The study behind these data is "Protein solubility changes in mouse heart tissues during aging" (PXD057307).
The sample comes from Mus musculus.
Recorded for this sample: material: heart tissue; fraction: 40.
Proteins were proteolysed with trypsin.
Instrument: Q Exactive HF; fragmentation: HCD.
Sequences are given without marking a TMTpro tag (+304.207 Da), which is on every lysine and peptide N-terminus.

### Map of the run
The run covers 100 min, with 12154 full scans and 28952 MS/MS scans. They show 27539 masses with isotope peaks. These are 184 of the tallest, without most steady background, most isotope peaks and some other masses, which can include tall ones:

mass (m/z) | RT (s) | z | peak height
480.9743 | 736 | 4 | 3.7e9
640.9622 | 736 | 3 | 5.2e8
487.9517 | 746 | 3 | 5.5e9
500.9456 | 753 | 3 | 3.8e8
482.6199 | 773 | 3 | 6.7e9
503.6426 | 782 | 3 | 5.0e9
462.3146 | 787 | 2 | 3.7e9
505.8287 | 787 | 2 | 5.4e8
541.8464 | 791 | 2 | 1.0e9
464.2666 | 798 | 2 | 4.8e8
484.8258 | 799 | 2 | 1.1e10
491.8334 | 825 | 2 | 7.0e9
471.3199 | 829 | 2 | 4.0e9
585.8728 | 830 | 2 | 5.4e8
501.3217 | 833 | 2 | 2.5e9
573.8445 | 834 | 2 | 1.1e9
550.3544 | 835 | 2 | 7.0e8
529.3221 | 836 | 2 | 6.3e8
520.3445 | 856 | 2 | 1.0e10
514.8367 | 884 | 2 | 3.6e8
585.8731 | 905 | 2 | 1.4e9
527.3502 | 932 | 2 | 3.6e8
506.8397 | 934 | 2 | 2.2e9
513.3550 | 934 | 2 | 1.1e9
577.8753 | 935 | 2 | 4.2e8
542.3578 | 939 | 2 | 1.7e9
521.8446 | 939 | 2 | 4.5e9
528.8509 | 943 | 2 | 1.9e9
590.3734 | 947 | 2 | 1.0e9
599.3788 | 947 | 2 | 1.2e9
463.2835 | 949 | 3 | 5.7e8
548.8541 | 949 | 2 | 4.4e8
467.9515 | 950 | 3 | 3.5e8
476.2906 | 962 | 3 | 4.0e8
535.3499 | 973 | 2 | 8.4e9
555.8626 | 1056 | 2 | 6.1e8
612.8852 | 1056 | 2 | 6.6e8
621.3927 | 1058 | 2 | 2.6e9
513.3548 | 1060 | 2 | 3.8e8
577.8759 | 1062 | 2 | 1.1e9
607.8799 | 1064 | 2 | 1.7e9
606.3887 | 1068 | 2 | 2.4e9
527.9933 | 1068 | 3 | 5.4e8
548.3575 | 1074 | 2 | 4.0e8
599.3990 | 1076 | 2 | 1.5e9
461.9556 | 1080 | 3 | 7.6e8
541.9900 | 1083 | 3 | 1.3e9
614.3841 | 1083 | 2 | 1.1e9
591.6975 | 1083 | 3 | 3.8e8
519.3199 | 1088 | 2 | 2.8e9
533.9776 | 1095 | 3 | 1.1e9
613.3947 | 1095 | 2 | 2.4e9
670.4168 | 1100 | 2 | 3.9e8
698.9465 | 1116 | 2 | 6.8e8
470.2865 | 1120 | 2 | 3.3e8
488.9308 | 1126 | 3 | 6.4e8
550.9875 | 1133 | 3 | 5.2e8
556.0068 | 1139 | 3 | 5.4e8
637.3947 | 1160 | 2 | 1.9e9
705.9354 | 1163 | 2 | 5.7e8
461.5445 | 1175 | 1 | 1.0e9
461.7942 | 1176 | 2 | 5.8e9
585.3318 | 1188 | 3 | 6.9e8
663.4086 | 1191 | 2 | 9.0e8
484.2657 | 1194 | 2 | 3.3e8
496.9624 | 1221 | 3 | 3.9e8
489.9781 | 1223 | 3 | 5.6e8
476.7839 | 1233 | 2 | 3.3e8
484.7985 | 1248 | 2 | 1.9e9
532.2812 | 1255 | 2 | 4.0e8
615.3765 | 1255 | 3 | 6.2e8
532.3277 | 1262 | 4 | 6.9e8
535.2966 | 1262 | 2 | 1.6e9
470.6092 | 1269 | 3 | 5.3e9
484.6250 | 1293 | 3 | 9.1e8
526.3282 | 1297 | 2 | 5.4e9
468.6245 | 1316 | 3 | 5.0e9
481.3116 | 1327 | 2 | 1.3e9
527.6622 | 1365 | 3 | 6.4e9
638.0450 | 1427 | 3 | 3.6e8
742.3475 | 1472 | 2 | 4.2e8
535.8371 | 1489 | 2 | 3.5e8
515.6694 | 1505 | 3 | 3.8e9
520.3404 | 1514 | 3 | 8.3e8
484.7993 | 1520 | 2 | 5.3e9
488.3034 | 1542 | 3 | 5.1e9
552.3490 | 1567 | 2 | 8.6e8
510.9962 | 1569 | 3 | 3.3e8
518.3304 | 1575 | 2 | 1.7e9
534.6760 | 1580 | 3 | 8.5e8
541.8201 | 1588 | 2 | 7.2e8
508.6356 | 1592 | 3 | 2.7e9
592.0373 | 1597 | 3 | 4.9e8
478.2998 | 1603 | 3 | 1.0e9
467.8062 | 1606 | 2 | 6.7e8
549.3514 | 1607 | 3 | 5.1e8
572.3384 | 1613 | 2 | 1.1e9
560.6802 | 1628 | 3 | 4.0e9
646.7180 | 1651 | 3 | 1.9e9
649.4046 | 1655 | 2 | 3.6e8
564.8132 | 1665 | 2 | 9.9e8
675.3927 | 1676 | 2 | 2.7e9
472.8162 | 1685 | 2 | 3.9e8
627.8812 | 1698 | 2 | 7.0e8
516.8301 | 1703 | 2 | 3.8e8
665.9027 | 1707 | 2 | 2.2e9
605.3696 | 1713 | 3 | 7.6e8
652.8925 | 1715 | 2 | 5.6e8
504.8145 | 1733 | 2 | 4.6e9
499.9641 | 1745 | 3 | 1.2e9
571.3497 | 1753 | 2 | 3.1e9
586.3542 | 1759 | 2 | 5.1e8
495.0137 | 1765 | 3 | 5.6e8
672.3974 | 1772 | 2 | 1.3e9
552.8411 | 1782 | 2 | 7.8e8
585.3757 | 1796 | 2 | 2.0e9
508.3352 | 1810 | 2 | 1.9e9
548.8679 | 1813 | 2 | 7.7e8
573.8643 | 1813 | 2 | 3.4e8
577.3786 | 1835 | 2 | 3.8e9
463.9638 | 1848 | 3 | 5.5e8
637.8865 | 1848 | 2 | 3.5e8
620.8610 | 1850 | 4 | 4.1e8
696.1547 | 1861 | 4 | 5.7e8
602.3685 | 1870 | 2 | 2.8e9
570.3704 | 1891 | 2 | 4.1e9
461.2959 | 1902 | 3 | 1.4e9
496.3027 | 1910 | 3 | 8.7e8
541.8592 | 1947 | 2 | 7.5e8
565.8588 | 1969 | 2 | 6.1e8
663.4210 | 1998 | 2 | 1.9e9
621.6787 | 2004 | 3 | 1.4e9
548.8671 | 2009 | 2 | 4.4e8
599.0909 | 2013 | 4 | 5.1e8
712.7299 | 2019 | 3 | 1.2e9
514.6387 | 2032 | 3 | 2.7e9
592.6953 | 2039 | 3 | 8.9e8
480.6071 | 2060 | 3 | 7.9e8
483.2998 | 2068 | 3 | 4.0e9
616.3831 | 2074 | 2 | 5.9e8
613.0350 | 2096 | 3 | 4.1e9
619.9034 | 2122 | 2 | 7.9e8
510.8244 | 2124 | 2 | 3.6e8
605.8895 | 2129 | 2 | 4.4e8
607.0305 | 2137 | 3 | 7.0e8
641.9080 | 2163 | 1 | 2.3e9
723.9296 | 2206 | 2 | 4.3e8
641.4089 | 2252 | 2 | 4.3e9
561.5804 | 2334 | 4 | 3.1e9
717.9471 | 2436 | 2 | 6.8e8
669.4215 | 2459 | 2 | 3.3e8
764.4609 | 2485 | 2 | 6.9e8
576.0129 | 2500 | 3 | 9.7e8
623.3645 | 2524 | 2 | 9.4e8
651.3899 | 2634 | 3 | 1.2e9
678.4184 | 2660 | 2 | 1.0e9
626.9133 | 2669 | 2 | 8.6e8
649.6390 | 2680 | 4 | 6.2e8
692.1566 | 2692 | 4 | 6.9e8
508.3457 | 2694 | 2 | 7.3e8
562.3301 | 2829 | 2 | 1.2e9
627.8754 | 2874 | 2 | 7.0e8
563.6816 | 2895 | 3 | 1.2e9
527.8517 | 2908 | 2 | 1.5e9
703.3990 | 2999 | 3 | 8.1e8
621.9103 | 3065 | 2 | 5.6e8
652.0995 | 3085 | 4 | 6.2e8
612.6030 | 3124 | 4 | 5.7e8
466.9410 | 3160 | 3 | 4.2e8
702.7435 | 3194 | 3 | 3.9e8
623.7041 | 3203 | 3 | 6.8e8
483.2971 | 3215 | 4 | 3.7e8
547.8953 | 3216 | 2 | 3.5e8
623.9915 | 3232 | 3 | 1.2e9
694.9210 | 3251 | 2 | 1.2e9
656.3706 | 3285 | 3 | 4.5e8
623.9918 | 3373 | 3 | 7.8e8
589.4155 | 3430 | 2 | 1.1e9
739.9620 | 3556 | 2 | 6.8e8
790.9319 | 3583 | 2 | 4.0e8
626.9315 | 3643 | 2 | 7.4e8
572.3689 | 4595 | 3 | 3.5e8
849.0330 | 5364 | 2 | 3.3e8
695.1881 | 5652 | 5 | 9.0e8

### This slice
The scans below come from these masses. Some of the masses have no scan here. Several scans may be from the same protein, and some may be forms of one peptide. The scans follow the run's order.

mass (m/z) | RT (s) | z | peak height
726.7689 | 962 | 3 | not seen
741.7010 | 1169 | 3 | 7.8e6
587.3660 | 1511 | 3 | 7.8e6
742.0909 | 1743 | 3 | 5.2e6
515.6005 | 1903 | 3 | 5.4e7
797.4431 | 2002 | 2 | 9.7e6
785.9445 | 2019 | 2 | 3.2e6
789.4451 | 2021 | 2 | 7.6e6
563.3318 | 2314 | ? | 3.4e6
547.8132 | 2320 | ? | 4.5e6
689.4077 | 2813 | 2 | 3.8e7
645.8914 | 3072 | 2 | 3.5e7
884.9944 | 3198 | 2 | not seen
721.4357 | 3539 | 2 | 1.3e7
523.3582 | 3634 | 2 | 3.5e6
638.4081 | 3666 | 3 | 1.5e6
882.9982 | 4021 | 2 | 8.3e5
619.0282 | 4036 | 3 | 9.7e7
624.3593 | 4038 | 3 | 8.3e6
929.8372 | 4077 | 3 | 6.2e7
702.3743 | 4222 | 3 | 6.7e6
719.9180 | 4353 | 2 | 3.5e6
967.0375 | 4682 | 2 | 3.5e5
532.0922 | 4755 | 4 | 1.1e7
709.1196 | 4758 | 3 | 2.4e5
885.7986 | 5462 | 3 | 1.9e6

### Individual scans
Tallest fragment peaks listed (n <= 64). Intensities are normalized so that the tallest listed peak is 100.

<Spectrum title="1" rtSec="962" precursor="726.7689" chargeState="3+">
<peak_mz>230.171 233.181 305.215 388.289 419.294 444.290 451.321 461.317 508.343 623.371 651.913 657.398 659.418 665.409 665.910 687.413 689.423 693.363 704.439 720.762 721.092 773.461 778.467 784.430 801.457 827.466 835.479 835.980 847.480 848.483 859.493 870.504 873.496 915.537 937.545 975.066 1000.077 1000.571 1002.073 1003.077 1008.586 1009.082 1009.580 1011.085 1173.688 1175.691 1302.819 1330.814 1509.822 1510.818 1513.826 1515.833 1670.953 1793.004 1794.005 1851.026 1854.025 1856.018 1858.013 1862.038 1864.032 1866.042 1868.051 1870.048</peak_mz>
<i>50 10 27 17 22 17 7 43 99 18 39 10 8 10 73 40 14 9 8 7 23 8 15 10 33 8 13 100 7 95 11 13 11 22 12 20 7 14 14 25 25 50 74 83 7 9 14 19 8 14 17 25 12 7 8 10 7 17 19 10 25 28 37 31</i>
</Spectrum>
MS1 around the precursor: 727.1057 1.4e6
Annotation: 451.321 y1; 508.343 y2; 623.371 y3; 848.483 y5; 689.423 y7^2; 859.493 y10^2; 461.317 b1; 687.413 b3; 801.457 b4; 1330.814 b6; 665.910 b6^2; 778.467 b8^2; 1670.953 b9; 835.980 b9^2; 784.430 b4-NH3; 657.398 b6-NH3^2; 827.466 b9-NH3^2; 659.418 a3; 773.461 a4; 1302.819 a6; 720.762 parent-H2O^3; 721.092 parent-NH3^3; 870.504 internal PENPK; 305.215 whole tag
Peptide: RPENPKPQDGK
Match confidence: 0.99

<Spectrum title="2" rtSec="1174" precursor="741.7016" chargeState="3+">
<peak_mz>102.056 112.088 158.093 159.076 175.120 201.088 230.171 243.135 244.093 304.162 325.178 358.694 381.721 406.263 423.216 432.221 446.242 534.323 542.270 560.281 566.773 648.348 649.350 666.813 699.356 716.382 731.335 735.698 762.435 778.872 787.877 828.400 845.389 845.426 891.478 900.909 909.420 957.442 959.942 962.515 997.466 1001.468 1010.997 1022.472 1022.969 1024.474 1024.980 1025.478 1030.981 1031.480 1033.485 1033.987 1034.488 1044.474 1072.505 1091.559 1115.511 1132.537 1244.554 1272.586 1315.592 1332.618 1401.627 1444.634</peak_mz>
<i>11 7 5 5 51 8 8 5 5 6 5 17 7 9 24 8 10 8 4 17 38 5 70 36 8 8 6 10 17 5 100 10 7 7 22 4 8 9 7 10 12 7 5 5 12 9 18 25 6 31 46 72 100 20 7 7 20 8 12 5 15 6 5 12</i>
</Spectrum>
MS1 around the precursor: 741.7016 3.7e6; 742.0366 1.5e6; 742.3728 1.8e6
Annotation: 175.120 y1; 304.162 y2; 432.221 y3; 560.281 y4; 716.382 y5; 358.694 y5^2; 845.426 y6; 423.216 y6^2; 1132.537 y9; 566.773 y9^2; 1332.618 y11; 666.813 y11^2; 731.335 y12^2; 787.877 y13^2; 845.389 y14^2; 909.420 y15^2; 406.263 b1; 534.323 b2; 649.350 b3; 762.435 b4; 891.478 b5; 962.515 b6; 1091.559 b7; 158.093 y1-NH3; 542.270 y4-H2O; 699.356 y5-NH3; 828.400 y6-NH3; 957.442 y7-NH3; 1044.474 y8-NH3; 1115.511 y9-NH3; 1244.554 y10-NH3; 1315.592 y11-NH3; 1444.634 y12-NH3; 778.872 y13-H2O^2; 900.909 y15-NH3^2; 735.698 parent-H2O^3; 159.076 internal AS; 201.088 internal EA; 243.135 internal IE; 244.093 internal QD; 102.056 E immonium; 112.088 R-NH3 immonium
Peptide: TQDIEAEASEERQQER
Match confidence: 0.99

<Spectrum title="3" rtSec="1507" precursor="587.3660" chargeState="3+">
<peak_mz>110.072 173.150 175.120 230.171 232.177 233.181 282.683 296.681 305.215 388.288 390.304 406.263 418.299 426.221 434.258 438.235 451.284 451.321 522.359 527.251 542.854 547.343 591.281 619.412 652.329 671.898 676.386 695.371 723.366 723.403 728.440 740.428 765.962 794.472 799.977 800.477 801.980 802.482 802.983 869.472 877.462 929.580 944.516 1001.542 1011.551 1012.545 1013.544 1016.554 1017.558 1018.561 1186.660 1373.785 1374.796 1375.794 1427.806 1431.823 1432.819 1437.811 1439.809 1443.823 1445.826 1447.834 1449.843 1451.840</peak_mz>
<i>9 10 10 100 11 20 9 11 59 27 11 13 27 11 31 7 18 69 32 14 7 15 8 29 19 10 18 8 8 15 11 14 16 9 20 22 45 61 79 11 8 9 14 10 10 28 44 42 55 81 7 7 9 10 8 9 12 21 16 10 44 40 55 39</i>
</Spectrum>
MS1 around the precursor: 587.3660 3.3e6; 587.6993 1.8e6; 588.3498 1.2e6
Annotation: 451.321 y1; 542.854 y4^2; 671.898 y6^2; 418.299 b1; 547.343 b2; 676.386 b3; 877.462 b5; 390.304 a1; 305.215 whole tag
Peptide: LEESNKK
Match confidence: 0.90

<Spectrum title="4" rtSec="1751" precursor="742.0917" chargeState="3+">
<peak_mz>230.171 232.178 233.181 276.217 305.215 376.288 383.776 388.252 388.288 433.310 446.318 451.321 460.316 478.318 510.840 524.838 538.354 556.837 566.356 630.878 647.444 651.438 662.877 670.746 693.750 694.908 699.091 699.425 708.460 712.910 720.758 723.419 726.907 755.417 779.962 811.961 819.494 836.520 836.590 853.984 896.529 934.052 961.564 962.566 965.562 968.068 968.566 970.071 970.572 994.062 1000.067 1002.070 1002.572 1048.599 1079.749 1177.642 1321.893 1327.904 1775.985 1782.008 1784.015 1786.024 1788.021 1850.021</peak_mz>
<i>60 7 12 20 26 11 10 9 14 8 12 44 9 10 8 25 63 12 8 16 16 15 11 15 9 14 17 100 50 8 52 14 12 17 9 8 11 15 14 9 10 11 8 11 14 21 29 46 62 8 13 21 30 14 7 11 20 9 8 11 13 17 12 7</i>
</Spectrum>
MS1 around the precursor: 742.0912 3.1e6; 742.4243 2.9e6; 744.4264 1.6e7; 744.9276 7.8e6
Annotation: 451.321 y1; 538.354 y2; 651.438 y3; 708.460 y4; 836.520 y5; 965.562 y6; 556.837 b4^2; 433.310 y1-H2O; 819.494 y5-NH3; 1048.599 y7-CH4SO; 1177.642 y8-CH4SO; 720.758 parent-CH4SO^3; 305.215 whole tag
Peptide: M[Oxidation]KVEM[Oxidation]EQGLSK
Match confidence: 0.99

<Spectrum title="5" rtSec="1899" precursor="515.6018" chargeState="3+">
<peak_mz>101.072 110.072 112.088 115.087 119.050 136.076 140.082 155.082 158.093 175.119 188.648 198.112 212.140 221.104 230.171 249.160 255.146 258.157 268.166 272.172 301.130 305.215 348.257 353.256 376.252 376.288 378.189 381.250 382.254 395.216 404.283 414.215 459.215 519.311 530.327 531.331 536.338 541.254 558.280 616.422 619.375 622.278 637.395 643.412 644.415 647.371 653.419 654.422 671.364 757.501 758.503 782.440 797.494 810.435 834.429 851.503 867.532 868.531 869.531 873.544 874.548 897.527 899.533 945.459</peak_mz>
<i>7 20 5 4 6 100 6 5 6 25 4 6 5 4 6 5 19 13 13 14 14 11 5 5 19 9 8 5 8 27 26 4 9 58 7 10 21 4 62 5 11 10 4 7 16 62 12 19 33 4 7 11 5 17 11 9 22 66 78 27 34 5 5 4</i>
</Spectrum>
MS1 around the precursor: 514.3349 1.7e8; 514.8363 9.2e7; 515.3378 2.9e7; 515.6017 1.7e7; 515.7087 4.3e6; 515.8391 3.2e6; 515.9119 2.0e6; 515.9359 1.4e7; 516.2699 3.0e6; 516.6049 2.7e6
Annotation: 175.119 y1; 459.215 y3; 622.278 y4; 404.283 b1; 519.311 b2; 647.371 b3; 810.435 b4; 158.093 y1-NH3; 258.157 y2-CH4SO; 395.216 y3-CH4SO; 558.280 y4-CH4SO; 671.364 y5-CH4SO; 834.429 y6-CH4SO; 376.288 a1; 619.375 a3; 782.440 a4; 414.215 internal LYH; 101.072 Q immonium; 110.072 H immonium; 112.088 R-NH3 immonium; 136.076 Y immonium; 305.215 whole tag
Peptide: VDQYLYHM[Oxidation]R
Match confidence: 0.99

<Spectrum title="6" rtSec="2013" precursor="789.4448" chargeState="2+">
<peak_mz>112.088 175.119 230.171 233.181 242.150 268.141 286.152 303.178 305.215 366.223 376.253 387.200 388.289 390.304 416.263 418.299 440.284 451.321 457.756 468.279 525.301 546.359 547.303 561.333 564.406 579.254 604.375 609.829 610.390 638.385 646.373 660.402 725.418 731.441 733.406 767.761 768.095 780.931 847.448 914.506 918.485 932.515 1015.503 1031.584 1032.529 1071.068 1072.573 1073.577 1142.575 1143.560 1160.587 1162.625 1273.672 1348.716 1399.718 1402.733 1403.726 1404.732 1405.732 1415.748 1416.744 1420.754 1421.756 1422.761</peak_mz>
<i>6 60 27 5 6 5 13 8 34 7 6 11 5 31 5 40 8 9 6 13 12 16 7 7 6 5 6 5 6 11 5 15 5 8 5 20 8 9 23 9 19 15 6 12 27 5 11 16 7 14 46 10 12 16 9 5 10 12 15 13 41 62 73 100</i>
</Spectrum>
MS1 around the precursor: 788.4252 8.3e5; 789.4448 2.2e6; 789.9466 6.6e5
Annotation: 175.119 y1; 303.178 y2; 416.263 y3; 547.303 y4; 646.373 y5; 733.406 y6; 847.448 y8; 918.485 y9; 1032.529 y10; 1160.587 y11; 418.299 b1; 546.359 b2; 660.402 b3; 731.441 b4; 932.515 b7; 1031.584 b8; 1162.625 b9; 286.152 y2-NH3; 387.200 y7-NH3^2; 1015.503 y10-NH3; 1142.575 y11-H2O; 1143.560 y11-NH3; 914.506 b7-H2O; 390.304 a1; 780.931 parent-NH3^2; 242.150 internal IQ; 112.088 R-NH3 immonium; 305.215 whole tag
Peptide: IQNAGGSVMIQR
Match confidence: 0.99

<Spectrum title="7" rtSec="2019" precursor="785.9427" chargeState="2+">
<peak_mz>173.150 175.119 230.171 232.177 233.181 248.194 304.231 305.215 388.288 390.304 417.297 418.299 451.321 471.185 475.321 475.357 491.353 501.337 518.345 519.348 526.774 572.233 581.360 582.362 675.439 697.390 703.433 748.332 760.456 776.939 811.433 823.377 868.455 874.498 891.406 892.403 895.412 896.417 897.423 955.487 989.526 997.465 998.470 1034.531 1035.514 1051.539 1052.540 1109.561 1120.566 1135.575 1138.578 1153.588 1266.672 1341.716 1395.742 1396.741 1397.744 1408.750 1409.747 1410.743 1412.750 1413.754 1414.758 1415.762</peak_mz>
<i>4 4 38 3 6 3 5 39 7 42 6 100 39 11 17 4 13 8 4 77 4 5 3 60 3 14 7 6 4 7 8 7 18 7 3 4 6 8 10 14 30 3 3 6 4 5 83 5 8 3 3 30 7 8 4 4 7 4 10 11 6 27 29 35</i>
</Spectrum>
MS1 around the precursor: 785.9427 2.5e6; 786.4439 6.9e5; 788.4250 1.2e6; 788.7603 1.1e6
Annotation: 451.321 y1; 582.362 y2; 697.390 y3; 811.433 y4; 868.455 y5; 955.487 y6; 1052.540 y7; 526.774 y7^2; 1153.588 y8; 418.299 b1; 519.348 b2; 703.433 b4; 760.456 b5; 874.498 b6; 989.526 b7; 1120.566 b8; 1034.531 y7-H2O; 1035.514 y7-NH3; 1135.575 y8-H2O; 501.337 b2-H2O; 390.304 a1; 491.353 a2; 675.439 a4; 776.939 parent-H2O^2; 471.185 internal PSGND; 305.215 whole tag
Peptide: LTPSGNDMK
Match confidence: 0.99

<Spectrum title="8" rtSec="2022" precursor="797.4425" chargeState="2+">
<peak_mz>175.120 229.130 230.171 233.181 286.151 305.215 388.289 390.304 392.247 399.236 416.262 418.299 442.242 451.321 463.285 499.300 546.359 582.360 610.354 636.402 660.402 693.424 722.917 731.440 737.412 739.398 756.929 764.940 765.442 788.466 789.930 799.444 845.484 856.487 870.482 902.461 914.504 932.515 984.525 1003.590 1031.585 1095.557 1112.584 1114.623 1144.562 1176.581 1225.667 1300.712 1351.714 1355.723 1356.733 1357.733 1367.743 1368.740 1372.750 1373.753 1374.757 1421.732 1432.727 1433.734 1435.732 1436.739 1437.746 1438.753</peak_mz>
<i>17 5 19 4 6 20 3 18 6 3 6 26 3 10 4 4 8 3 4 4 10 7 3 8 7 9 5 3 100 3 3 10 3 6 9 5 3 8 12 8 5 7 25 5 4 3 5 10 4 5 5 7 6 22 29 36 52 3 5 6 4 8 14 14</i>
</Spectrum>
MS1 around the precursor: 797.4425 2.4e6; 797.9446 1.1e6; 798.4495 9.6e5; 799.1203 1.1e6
Relative to scan 6, the neutral mass is about 16.00 Da heavier. The peaks in common include scan 6's b1, b2, b3, b4, b7, b8, y1 and y3. Moved by the same mass: that scan's y11 to 1176.581.
Annotation: 175.120 y1; 416.262 y3; 1176.581 y11; 418.299 b1; 546.359 b2; 660.402 b3; 731.440 b4; 788.466 b5; 845.484 b6; 932.515 b7; 1031.585 b8; 286.151 y2-NH3; 399.236 y3-NH3; 499.300 y4-CH4SO; 799.444 y8-CH4SO; 870.482 y9-CH4SO; 984.525 y10-CH4SO; 1112.584 y11-CH4SO; 914.504 b7-H2O; 1114.623 b9-CH4SO; 390.304 a1; 1003.590 a8; 765.442 parent-CH4SO^2; 305.215 whole tag
Peptide: IQNAGGSVM[Oxidation]IQR
Match confidence: 0.99
Further peaks fit a co-eluting peptide: SAFEYGGQK (2+, m/z 797.94): 451.321 y1; 463.285 b2; 610.354 b3; 636.402 y3; 693.424 y4; 739.398 b4; 856.487 y5; 902.461 b5; 1144.562 b8

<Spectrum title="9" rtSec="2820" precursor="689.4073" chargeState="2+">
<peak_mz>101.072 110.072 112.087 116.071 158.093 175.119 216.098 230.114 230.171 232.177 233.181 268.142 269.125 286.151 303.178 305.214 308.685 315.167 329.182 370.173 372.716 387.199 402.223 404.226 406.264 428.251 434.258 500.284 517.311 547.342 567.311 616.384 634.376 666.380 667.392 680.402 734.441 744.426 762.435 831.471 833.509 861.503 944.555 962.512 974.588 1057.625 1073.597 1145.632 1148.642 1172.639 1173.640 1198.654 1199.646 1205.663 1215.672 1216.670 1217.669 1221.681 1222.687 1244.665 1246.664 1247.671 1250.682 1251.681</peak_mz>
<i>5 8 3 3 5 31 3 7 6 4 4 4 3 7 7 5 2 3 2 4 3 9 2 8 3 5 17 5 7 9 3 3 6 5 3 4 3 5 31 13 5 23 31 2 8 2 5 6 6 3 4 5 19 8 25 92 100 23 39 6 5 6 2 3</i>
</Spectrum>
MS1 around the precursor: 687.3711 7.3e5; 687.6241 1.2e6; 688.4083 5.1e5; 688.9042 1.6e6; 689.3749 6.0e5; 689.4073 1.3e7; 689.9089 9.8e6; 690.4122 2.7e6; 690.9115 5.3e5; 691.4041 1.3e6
Annotation: 175.119 y1; 303.178 y2; 404.226 y3; 517.311 y4; 616.384 y5; 831.471 y7; 944.555 y8; 434.258 b1; 547.342 b2; 634.376 b3; 762.435 b4; 861.503 b5; 974.588 b6; 158.093 y1-NH3; 286.151 y2-NH3; 387.199 y3-NH3; 500.284 y4-NH3; 1057.625 b7-H2O; 406.264 a1; 734.441 a4; 833.509 a5; 680.402 parent-H2O^2; 315.167 internal SQV; 329.182 internal LSQ; 428.251 internal LSQV; 101.072 Q immonium; 112.087 R-NH3 immonium; 305.214 whole tag
Peptide: ELSQVLTQR
Match confidence: 0.99

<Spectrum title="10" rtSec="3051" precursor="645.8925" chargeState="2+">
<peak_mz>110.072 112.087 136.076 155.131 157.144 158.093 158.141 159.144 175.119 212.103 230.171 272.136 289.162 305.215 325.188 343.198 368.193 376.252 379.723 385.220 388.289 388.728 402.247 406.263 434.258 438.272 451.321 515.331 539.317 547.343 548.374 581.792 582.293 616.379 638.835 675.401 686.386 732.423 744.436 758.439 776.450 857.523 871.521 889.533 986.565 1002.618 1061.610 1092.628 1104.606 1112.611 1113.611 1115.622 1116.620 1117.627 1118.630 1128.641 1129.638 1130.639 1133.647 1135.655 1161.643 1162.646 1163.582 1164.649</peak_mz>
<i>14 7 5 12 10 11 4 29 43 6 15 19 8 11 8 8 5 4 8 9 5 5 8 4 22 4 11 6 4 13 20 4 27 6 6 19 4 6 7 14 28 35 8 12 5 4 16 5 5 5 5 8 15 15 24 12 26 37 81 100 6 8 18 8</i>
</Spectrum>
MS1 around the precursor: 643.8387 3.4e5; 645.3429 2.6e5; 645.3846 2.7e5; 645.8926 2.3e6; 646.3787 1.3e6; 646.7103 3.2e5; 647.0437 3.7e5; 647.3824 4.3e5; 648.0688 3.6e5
Annotation: 175.119 y1; 289.162 y2; 402.247 y3; 515.331 y4; 616.379 y5; 744.436 y6; 857.523 y7; 434.258 b1; 547.343 b2; 675.401 b3; 776.450 b4; 889.533 b5; 1002.618 b6; 158.093 y1-NH3; 272.136 y2-NH3; 385.220 y3-NH3; 758.439 b4-H2O; 871.521 b5-H2O; 406.263 a1; 325.188 internal LQT-H2O; 343.198 internal LQT; 112.087 R-NH3 immonium; 305.215 whole tag
Peptide: ELQTILNR
Match confidence: 0.99

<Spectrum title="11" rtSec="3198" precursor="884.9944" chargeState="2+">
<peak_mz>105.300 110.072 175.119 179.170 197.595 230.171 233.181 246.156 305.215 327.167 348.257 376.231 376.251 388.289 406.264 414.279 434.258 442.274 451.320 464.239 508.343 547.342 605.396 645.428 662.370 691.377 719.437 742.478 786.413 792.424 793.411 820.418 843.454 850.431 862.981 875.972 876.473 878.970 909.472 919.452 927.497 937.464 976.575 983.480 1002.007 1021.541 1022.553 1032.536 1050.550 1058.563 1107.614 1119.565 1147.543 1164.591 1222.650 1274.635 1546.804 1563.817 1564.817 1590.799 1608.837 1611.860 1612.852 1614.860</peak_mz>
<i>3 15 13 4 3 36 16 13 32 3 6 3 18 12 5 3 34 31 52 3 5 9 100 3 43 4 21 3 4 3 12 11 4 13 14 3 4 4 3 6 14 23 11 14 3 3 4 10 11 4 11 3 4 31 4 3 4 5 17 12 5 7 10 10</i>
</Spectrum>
Annotation: 451.320 y1; 508.343 y2; 605.396 y3; 719.437 y4; 976.575 y7; 1107.614 y8; 1222.650 y9; 434.258 b1; 547.342 b2; 662.370 b3; 793.411 b4; 850.431 b5; 937.464 b6; 1050.550 b7; 1164.591 b8; 919.452 b6-H2O; 1032.536 b7-H2O; 406.264 a1; 909.472 a6; 1022.553 a7; 876.473 parent-NH3^2; 305.215 whole tag
Peptide: EIDMGSLNPGK
Match confidence: 0.99

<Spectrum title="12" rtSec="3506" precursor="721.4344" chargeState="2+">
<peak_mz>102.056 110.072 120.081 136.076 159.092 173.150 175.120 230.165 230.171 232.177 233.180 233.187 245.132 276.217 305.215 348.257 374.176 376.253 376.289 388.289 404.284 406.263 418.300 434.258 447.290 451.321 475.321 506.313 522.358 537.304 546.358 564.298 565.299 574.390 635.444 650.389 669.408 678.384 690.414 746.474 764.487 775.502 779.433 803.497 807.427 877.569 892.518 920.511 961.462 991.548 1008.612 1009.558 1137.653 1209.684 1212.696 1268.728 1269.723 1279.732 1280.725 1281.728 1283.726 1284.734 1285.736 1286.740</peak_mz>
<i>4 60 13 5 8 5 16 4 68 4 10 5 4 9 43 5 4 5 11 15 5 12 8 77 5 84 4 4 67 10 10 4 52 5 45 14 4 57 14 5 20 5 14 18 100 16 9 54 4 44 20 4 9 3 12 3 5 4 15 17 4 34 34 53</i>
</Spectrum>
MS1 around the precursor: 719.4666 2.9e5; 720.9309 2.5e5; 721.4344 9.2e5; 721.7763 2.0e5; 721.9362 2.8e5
Annotation: 451.321 y1; 522.358 y2; 635.444 y3; 764.487 y4; 877.569 y5; 1008.612 y6; 434.258 b1; 565.299 b2; 678.384 b3; 807.427 b4; 920.511 b5; 991.548 b6; 746.474 y4-H2O; 406.263 a1; 537.304 a2; 650.389 a3; 779.433 a4; 892.518 a5; 245.132 internal ML; 374.176 internal MLE; 102.056 E immonium; 305.215 whole tag
Peptide: EMLELAK
Match confidence: 0.99

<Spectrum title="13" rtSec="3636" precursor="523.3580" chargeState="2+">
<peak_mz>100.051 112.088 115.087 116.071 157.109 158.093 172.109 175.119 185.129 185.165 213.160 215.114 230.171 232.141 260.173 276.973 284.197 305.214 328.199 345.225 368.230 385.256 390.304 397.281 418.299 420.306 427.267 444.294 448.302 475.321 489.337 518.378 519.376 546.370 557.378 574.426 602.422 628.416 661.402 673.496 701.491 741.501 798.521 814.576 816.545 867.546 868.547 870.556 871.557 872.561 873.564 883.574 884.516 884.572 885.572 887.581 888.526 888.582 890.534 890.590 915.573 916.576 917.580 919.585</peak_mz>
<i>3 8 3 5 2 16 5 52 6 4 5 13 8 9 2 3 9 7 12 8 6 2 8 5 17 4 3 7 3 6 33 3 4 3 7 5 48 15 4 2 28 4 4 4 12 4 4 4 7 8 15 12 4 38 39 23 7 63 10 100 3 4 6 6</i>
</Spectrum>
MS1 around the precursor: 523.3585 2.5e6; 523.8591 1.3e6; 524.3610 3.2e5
Annotation: 175.119 y1; 232.141 y2; 345.225 y3; 444.294 y4; 557.378 y5; 628.416 y6; 418.299 b1; 489.337 b2; 602.422 b3; 701.491 b4; 814.576 b5; 157.109 y1-H2O; 158.093 y1-NH3; 215.114 y2-NH3; 328.199 y3-NH3; 427.267 y4-NH3; 390.304 a1; 574.426 a3; 673.496 a4; 284.197 internal AIV; 397.281 internal AIVL; 112.088 R-NH3 immonium; 305.214 whole tag
Peptide: IAIVLGR
Match confidence: 0.99

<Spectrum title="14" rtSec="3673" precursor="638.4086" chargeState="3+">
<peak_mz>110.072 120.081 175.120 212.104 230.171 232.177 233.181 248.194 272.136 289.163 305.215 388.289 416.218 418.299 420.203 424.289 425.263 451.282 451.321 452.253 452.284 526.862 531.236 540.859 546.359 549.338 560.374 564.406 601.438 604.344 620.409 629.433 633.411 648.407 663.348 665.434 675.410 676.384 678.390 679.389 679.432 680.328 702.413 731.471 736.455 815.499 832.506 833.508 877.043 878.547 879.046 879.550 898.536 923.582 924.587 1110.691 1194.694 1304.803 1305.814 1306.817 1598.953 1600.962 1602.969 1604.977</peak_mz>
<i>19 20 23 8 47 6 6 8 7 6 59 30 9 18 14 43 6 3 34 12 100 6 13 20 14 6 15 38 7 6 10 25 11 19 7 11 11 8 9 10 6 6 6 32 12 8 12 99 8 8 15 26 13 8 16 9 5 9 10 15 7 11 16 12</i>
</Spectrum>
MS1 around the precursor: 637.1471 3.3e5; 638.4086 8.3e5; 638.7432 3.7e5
Annotation: 451.321 y1; 564.406 y2; 679.432 y3; 736.455 y4; 833.508 y5; 633.411 y6^2; 731.471 y8^2; 452.284 b1; 549.338 b2; 648.407 b3; 540.859 b4^2; 675.410 b7^2; 815.499 y5-H2O; 424.289 a1; 620.409 a3; 629.433 internal PVK; 702.413 internal KPGD; 898.536 internal PVKPGD; 120.081 F immonium; 305.215 whole tag
Peptide: FPVKPGDLK
Match confidence: 0.99

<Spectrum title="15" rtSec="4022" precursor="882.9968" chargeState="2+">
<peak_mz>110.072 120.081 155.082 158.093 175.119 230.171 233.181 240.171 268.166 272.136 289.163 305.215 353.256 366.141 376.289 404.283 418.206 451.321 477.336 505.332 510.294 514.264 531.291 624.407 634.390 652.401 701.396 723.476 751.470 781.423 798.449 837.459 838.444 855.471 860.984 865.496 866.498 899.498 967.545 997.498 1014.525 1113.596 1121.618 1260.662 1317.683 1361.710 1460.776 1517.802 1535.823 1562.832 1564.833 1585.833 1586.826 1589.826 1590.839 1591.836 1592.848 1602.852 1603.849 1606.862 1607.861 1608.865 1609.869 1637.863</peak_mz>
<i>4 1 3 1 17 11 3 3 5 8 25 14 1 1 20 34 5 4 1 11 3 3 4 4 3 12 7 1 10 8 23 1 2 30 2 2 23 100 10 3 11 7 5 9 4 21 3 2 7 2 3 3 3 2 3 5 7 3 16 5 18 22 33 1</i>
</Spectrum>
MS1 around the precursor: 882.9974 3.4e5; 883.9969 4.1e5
Annotation: 175.119 y1; 289.163 y2; 418.206 y3; 531.291 y4; 701.396 y6; 798.449 y7; 899.498 y8; 1014.525 y9; 1113.596 y10; 1260.662 y11; 1361.710 y12; 404.283 b1; 505.332 b2; 652.401 b3; 751.470 b4; 866.498 b5; 967.545 b6; 1121.618 b8; 158.093 y1-NH3; 272.136 y2-NH3; 514.264 y4-NH3; 781.423 y7-NH3; 997.498 y9-NH3; 634.390 b3-H2O; 376.289 a1; 477.336 a2; 624.407 a3; 723.476 a4; 155.082 internal PG; 268.166 internal PGI; 510.294 internal PGIIE; 120.081 F immonium; 305.215 whole tag
Peptide: VTFVDTPGIIENR
Match confidence: 0.99

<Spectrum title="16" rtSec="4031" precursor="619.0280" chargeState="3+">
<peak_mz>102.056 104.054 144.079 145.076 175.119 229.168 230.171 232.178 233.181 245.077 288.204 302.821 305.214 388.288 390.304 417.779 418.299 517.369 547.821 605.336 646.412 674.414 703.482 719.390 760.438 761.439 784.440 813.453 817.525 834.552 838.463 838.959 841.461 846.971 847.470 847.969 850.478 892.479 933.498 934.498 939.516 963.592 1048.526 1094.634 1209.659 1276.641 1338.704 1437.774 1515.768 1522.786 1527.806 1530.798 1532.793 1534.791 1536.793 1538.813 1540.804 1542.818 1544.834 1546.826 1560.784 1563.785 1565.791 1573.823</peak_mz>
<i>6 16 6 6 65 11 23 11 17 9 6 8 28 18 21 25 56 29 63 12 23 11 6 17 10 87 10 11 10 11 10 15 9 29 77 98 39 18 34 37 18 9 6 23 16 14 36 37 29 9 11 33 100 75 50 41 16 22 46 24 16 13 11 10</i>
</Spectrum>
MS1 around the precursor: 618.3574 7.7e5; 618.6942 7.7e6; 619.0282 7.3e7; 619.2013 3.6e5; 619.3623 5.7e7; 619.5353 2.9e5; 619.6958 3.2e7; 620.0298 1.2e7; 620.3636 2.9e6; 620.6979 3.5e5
Annotation: 175.119 y1; 288.204 y2; 834.552 y4; 417.779 y4^2; 963.592 y5; 1094.634 y6; 547.821 y6^2; 1209.659 y7; 605.336 y7^2; 1338.704 y8; 1437.774 y9; 719.390 y9^2; 418.299 b1; 517.369 b2; 646.412 b3; 761.439 b4; 892.479 b5; 784.440 b8^2; 703.482 y3-NH3; 817.525 y4-NH3; 390.304 a1; 102.056 E immonium; 104.054 M immonium; 305.214 whole tag
Peptide: LVEDMENKIR
Match confidence: 0.99

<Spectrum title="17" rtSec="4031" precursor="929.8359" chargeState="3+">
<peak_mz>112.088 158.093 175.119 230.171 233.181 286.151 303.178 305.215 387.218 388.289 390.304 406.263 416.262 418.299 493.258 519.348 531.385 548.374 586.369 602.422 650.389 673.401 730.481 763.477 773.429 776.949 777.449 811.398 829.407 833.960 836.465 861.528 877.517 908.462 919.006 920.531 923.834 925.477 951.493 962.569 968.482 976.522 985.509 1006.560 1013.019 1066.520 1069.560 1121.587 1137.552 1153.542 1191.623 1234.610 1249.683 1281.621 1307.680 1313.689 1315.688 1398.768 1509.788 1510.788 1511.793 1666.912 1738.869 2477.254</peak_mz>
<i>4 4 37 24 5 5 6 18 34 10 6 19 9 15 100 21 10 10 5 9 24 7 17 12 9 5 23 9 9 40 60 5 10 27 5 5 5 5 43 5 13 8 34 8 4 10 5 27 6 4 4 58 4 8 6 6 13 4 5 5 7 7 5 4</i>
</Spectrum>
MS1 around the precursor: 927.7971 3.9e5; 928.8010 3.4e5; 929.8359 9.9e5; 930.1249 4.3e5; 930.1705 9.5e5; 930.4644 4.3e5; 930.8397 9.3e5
Annotation: 175.119 y1; 303.178 y2; 416.262 y3; 586.369 y5; 673.401 y6; 836.465 y7; 951.493 y8; 1066.520 y9; 1137.552 y10; 1234.610 y11; 1666.912 y12; 833.960 y12^2; 1013.019 y15^2; 1069.560 y16^2; 1191.623 y18^2; 406.263 b1; 519.348 b2; 650.389 b3; 763.477 b4; 877.517 b5; 1006.560 b6; 1121.587 b7; 777.449 b8^2; 919.006 b11^2; 976.522 b12^2; 158.093 y1-NH3; 286.151 y2-NH3; 923.834 parent-H2O^3; 112.088 R-NH3 immonium; 305.215 whole tag
Peptide: TLMLNEDKPADDYSAVLQR
Match confidence: 0.99

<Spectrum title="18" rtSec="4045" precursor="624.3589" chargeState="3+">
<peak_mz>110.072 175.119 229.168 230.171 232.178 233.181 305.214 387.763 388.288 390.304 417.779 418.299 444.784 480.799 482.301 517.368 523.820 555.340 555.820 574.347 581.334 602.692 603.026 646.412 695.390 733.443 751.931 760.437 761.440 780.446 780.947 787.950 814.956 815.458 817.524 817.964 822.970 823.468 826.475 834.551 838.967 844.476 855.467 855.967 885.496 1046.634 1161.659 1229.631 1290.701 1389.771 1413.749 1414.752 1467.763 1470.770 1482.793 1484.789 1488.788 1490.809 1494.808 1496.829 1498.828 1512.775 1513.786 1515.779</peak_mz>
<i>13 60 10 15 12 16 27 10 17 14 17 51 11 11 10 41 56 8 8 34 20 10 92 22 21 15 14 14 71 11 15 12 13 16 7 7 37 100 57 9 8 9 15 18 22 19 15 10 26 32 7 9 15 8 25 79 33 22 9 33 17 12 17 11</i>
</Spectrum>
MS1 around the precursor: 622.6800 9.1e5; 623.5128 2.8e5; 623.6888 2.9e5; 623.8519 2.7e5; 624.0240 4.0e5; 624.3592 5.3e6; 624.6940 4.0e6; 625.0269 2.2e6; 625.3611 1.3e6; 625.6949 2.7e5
Compared with scan 16, this peptide measures about 15.99 Da heavier. The peaks in common include that scan's b1, b2, b3, b4, y1, y4 and y4^2. Moved by the same mass, divided by the ion's charge: that scan's y6^2 to 555.820.
Annotation: 175.119 y1; 834.551 y4; 417.779 y4^2; 482.301 y5^2; 555.820 y6^2; 418.299 b1; 517.368 b2; 646.412 b3; 761.440 b4; 817.524 y4-NH3; 1046.634 y6-CH4SO; 523.820 y6-CH4SO^2; 1161.659 y7-CH4SO; 1290.701 y8-CH4SO; 1389.771 y9-CH4SO; 844.476 b5-CH4SO; 390.304 a1; 733.443 a4; 603.026 parent-CH4SO^3; 305.214 whole tag
Peptide: LVEDM[Oxidation]ENKIR
Match confidence: 0.99

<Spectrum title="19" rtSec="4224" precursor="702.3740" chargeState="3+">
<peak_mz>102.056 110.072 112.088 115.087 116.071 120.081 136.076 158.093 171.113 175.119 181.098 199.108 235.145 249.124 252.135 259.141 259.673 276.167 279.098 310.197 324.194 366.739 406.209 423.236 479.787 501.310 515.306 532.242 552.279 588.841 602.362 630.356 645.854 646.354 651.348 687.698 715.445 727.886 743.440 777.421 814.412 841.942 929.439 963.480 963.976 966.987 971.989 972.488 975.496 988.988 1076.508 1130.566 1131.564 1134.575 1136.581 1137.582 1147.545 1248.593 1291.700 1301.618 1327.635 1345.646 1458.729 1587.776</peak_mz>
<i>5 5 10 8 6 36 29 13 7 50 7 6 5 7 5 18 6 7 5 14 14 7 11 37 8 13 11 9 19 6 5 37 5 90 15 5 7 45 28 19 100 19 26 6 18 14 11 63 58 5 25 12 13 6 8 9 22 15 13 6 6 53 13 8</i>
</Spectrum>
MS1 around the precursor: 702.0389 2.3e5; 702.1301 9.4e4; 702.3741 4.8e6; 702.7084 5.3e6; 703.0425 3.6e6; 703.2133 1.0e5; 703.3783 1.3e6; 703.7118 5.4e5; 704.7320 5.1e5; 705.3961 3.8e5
Annotation: 175.119 y1; 276.167 y2; 423.236 y3; 552.279 y4; 651.348 y5; 814.412 y6; 929.439 y7; 1076.508 y8; 1147.545 y9; 1248.593 y10; 1345.646 y11; 1458.729 y12; 1587.776 y13; 259.673 b2^2; 324.194 b3^2; 479.787 b6^2; 515.306 b7^2; 588.841 b8^2; 1291.700 b9; 646.354 b9^2; 727.886 b10^2; 777.421 b11^2; 841.942 b12^2; 158.093 y1-NH3; 259.141 y2-NH3; 406.209 y3-NH3; 1327.635 y11-H2O; 501.310 b2-NH3; 630.356 b3-NH3; 743.440 b4-NH3; 171.113 internal PT-CO; 181.098 internal PT-H2O; 199.108 internal PT; 249.124 internal FT; 279.098 internal DY; 532.242 internal PTAFD; 102.056 E immonium; 112.088 R-NH3 immonium; 120.081 F immonium; 136.076 Y immonium
Peptide: GRELPTAFDYVEFTR
Match confidence: 0.99

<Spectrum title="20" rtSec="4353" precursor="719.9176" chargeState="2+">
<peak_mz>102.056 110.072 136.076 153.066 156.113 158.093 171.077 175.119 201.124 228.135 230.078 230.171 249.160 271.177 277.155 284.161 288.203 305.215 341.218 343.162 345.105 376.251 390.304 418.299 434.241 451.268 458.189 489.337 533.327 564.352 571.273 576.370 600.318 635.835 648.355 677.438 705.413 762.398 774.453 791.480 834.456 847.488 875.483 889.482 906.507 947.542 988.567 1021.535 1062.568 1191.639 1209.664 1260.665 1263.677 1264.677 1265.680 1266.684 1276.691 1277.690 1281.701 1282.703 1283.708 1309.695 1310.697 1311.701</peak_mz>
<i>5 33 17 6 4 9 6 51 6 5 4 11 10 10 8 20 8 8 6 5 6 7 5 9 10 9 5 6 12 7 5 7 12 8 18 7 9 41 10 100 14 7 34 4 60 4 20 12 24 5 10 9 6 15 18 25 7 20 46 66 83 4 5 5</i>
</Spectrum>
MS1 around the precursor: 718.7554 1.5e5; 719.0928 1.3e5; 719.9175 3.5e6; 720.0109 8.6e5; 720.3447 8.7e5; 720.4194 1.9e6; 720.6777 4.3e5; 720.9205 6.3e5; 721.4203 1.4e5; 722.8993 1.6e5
Annotation: 175.119 y1; 288.203 y2; 451.268 y3; 564.352 y4; 677.438 y5; 791.480 y6; 906.507 y7; 1021.535 y8; 418.299 b1; 533.327 b2; 648.355 b3; 762.398 b4; 875.483 b5; 988.567 b6; 158.093 y1-NH3; 271.177 y2-NH3; 434.241 y3-NH3; 774.453 y6-NH3; 889.482 y7-NH3; 390.304 a1; 847.488 a5; 228.135 internal NL; 230.078 internal DN; 249.160 internal LY-CO; 277.155 internal LY; 341.218 internal NLL; 343.162 internal DNL; 345.105 internal DDN; 458.189 internal DDNL; 136.076 Y immonium; 305.215 whole tag
Peptide: LDDNLLYLR
Match confidence: 0.99

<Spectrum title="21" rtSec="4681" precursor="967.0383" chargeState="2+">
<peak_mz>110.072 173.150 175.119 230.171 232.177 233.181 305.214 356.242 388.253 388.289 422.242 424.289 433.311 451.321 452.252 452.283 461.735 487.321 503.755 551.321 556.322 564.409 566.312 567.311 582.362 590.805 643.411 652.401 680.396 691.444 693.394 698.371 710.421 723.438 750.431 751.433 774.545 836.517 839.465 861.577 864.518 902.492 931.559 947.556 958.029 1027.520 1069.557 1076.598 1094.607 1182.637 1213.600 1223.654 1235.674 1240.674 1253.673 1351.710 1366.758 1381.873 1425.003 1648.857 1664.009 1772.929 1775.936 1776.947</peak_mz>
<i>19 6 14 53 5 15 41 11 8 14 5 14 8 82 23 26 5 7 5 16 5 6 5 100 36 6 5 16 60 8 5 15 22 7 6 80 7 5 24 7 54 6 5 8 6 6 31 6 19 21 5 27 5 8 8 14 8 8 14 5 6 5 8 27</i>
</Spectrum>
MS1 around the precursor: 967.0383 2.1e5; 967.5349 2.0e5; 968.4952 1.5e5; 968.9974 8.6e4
Annotation: 451.321 y1; 582.362 y2; 710.421 y3; 839.465 y4; 1069.557 y6; 1182.637 y7; 1253.673 y8; 1366.758 y9; 452.283 b1; 567.311 b2; 680.396 b3; 751.433 b4; 864.518 b5; 1094.607 b7; 1223.654 b8; 1351.710 b9; 433.311 y1-H2O; 693.394 y3-NH3; 1235.674 y8-H2O; 947.556 b6-H2O; 1076.598 b7-H2O; 424.289 a1; 652.401 a3; 723.438 a4; 836.517 a5; 958.029 parent-H2O^2; 305.214 whole tag
Peptide: FDLALTEEQMK
Match confidence: 0.99

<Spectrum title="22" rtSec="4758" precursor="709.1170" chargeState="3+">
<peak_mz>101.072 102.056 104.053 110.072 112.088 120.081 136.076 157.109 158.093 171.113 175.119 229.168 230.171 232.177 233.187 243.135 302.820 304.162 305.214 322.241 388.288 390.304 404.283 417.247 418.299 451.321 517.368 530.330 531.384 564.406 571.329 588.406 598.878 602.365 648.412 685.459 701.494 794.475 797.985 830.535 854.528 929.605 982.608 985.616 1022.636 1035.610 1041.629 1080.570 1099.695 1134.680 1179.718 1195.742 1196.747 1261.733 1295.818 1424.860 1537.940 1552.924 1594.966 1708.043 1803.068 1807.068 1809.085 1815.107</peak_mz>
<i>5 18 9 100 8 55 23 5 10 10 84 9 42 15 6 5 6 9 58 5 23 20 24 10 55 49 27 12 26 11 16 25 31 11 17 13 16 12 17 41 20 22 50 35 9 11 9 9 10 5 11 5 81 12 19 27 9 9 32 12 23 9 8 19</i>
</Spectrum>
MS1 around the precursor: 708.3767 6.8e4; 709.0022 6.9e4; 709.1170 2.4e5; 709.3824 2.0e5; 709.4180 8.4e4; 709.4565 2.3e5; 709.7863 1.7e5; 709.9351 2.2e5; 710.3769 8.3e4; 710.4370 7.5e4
Annotation: 175.119 y1; 304.162 y2; 417.247 y3; 530.330 y4; 1099.695 y6; 1196.747 y7; 598.878 y7^2; 1295.818 y8; 648.412 y8^2; 1424.860 y9; 1537.940 y10; 1594.966 y11; 797.985 y11^2; 1708.043 y12; 854.528 y12^2; 418.299 b1; 531.384 b2; 588.406 b3; 701.494 b4; 830.535 b5; 929.605 b6; 157.109 y1-H2O; 158.093 y1-NH3; 1179.718 y7-NH3; 390.304 a1; 171.113 internal IG; 243.135 internal IE; 1022.636 internal PHKLLE; 102.056 E immonium; 110.072 H immonium; 112.088 R-NH3 immonium; 305.214 whole tag
Peptide: LIGIEVPHKLLER
Match confidence: 0.99

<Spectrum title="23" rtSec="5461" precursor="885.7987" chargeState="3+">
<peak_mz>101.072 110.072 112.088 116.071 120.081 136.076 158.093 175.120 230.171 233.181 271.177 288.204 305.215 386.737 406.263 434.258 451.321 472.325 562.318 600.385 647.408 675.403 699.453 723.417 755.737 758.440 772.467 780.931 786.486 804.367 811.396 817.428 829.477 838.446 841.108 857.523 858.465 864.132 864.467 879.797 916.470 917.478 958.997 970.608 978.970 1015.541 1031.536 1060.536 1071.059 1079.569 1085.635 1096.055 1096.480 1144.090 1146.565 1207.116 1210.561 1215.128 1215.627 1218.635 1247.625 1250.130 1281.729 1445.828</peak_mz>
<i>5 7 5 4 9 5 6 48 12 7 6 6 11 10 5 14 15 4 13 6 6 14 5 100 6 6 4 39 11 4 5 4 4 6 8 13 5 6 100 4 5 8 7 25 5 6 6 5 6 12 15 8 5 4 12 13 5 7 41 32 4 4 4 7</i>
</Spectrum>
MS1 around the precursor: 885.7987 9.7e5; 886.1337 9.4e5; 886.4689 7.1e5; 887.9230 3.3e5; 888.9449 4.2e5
Annotation: 175.120 y1; 288.204 y2; 472.325 y4; 600.385 y5; 699.453 y6; 786.486 y7; 857.523 y8; 970.608 y9; 1085.635 y10; 1445.828 y13; 723.417 y13^2; 780.931 y14^2; 838.446 y15^2; 917.478 y17^2; 434.258 b1; 562.318 b2; 675.403 b3; 1210.561 b8; 978.970 b15^2; 158.093 y1-NH3; 271.177 y2-NH3; 1281.729 y12-NH3; 758.440 b4-CH4SO; 829.477 b5-CH4SO; 1031.536 b7-CH4SO; 1146.565 b8-CH4SO; 406.263 a1; 647.408 a3; 864.467 parent-CH4SO^3; 879.797 parent-H2O^3; 101.072 Q immonium; 112.088 R-NH3 immonium; 120.081 F immonium; 305.215 whole tag
Peptide: EQLM[Oxidation]ASDDFGRDLASVQALLR
Match confidence: 0.99

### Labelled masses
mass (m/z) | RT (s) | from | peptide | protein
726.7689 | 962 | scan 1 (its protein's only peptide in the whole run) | RPENPKPQDGK | Ybx1 (rests on one peptide)
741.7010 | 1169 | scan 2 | TQDIEAEASEERQQER | Srl
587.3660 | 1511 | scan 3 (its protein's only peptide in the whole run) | LEESNKK | Golga3 (rests on one peptide)
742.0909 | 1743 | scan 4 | M[Oxidation]KVEM[Oxidation]EQGLSK | Hk2
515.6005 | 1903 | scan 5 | VDQYLYHM[Oxidation]R | Hk2
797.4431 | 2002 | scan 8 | IQNAGGSVM[Oxidation]IQR | Ppm1a (or a close relative)
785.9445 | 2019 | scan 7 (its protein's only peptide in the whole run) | LTPSGNDMK | Vps13a (rests on one peptide)
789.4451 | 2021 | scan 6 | IQNAGGSVMIQR | Ppm1a (or a close relative)
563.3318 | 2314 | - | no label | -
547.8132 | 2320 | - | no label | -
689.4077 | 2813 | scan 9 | ELSQVLTQR | Capzb
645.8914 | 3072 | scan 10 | ELQTILNR | Capn1
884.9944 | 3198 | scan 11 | EIDMGSLNPGK | Hk2
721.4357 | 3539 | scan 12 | EMLELAK | Psmd14
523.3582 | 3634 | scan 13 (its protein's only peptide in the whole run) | IAIVLGR | Acad11 (or a close relative) (rests on one peptide)
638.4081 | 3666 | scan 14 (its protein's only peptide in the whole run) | FPVKPGDLK | Cul4a (rests on one peptide)
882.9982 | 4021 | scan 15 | VTFVDTPGIIENR | Srl (or a close relative)
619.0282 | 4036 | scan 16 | LVEDMENKIR | Capzb
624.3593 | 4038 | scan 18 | LVEDM[Oxidation]ENKIR | Capzb
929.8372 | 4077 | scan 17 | TLMLNEDKPADDYSAVLQR | Srl (or a close relative)
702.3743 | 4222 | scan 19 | GRELPTAFDYVEFTR | Sptan1
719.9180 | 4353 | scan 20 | LDDNLLYLR | Mrpl19
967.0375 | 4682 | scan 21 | FDLALTEEQMK | Mrpl19
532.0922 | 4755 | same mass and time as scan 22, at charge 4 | LIGIEVPHKLLER | Srl (or a close relative)
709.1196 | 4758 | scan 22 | LIGIEVPHKLLER | Srl (or a close relative)
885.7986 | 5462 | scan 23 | EQLM[Oxidation]ASDDFGRDLASVQALLR | Sptan1

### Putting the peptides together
- Scans 2, 15, 17 and 22: 4 peptides of Isoform 2 of Sarcalumenin (Srl, Q7TQ48-1). These scans cover residues 434-449, 478-496 and 610-635 of its 910 residues. 3 of the peptides could also come from a close relative.
- Scans 4, 5 and 11: 3 peptides of Hexokinase-2 (Hk2, O08528). These scans cover residues 22-30, 280-290 and 491-501 of its 917 residues.
- Scans 9, 16 and 18: 2 peptides of F-actin-capping protein subunit beta (Capzb, P47757). These scans cover residues 216-225 and 261-269 of its 277 residues.
- Scans 19 and 23: 2 peptides of Spectrin alpha chain, non-erythrocytic 1 (Sptan1, P16546). These scans cover residues 275-295 and 2453-2467 of its 2472 residues.
- Scans 20 and 21: 2 peptides of Large ribosomal subunit protein bL19m (Mrpl19, Q9D338). These scans cover residues 183-191 and 245-255 of its 292 residues.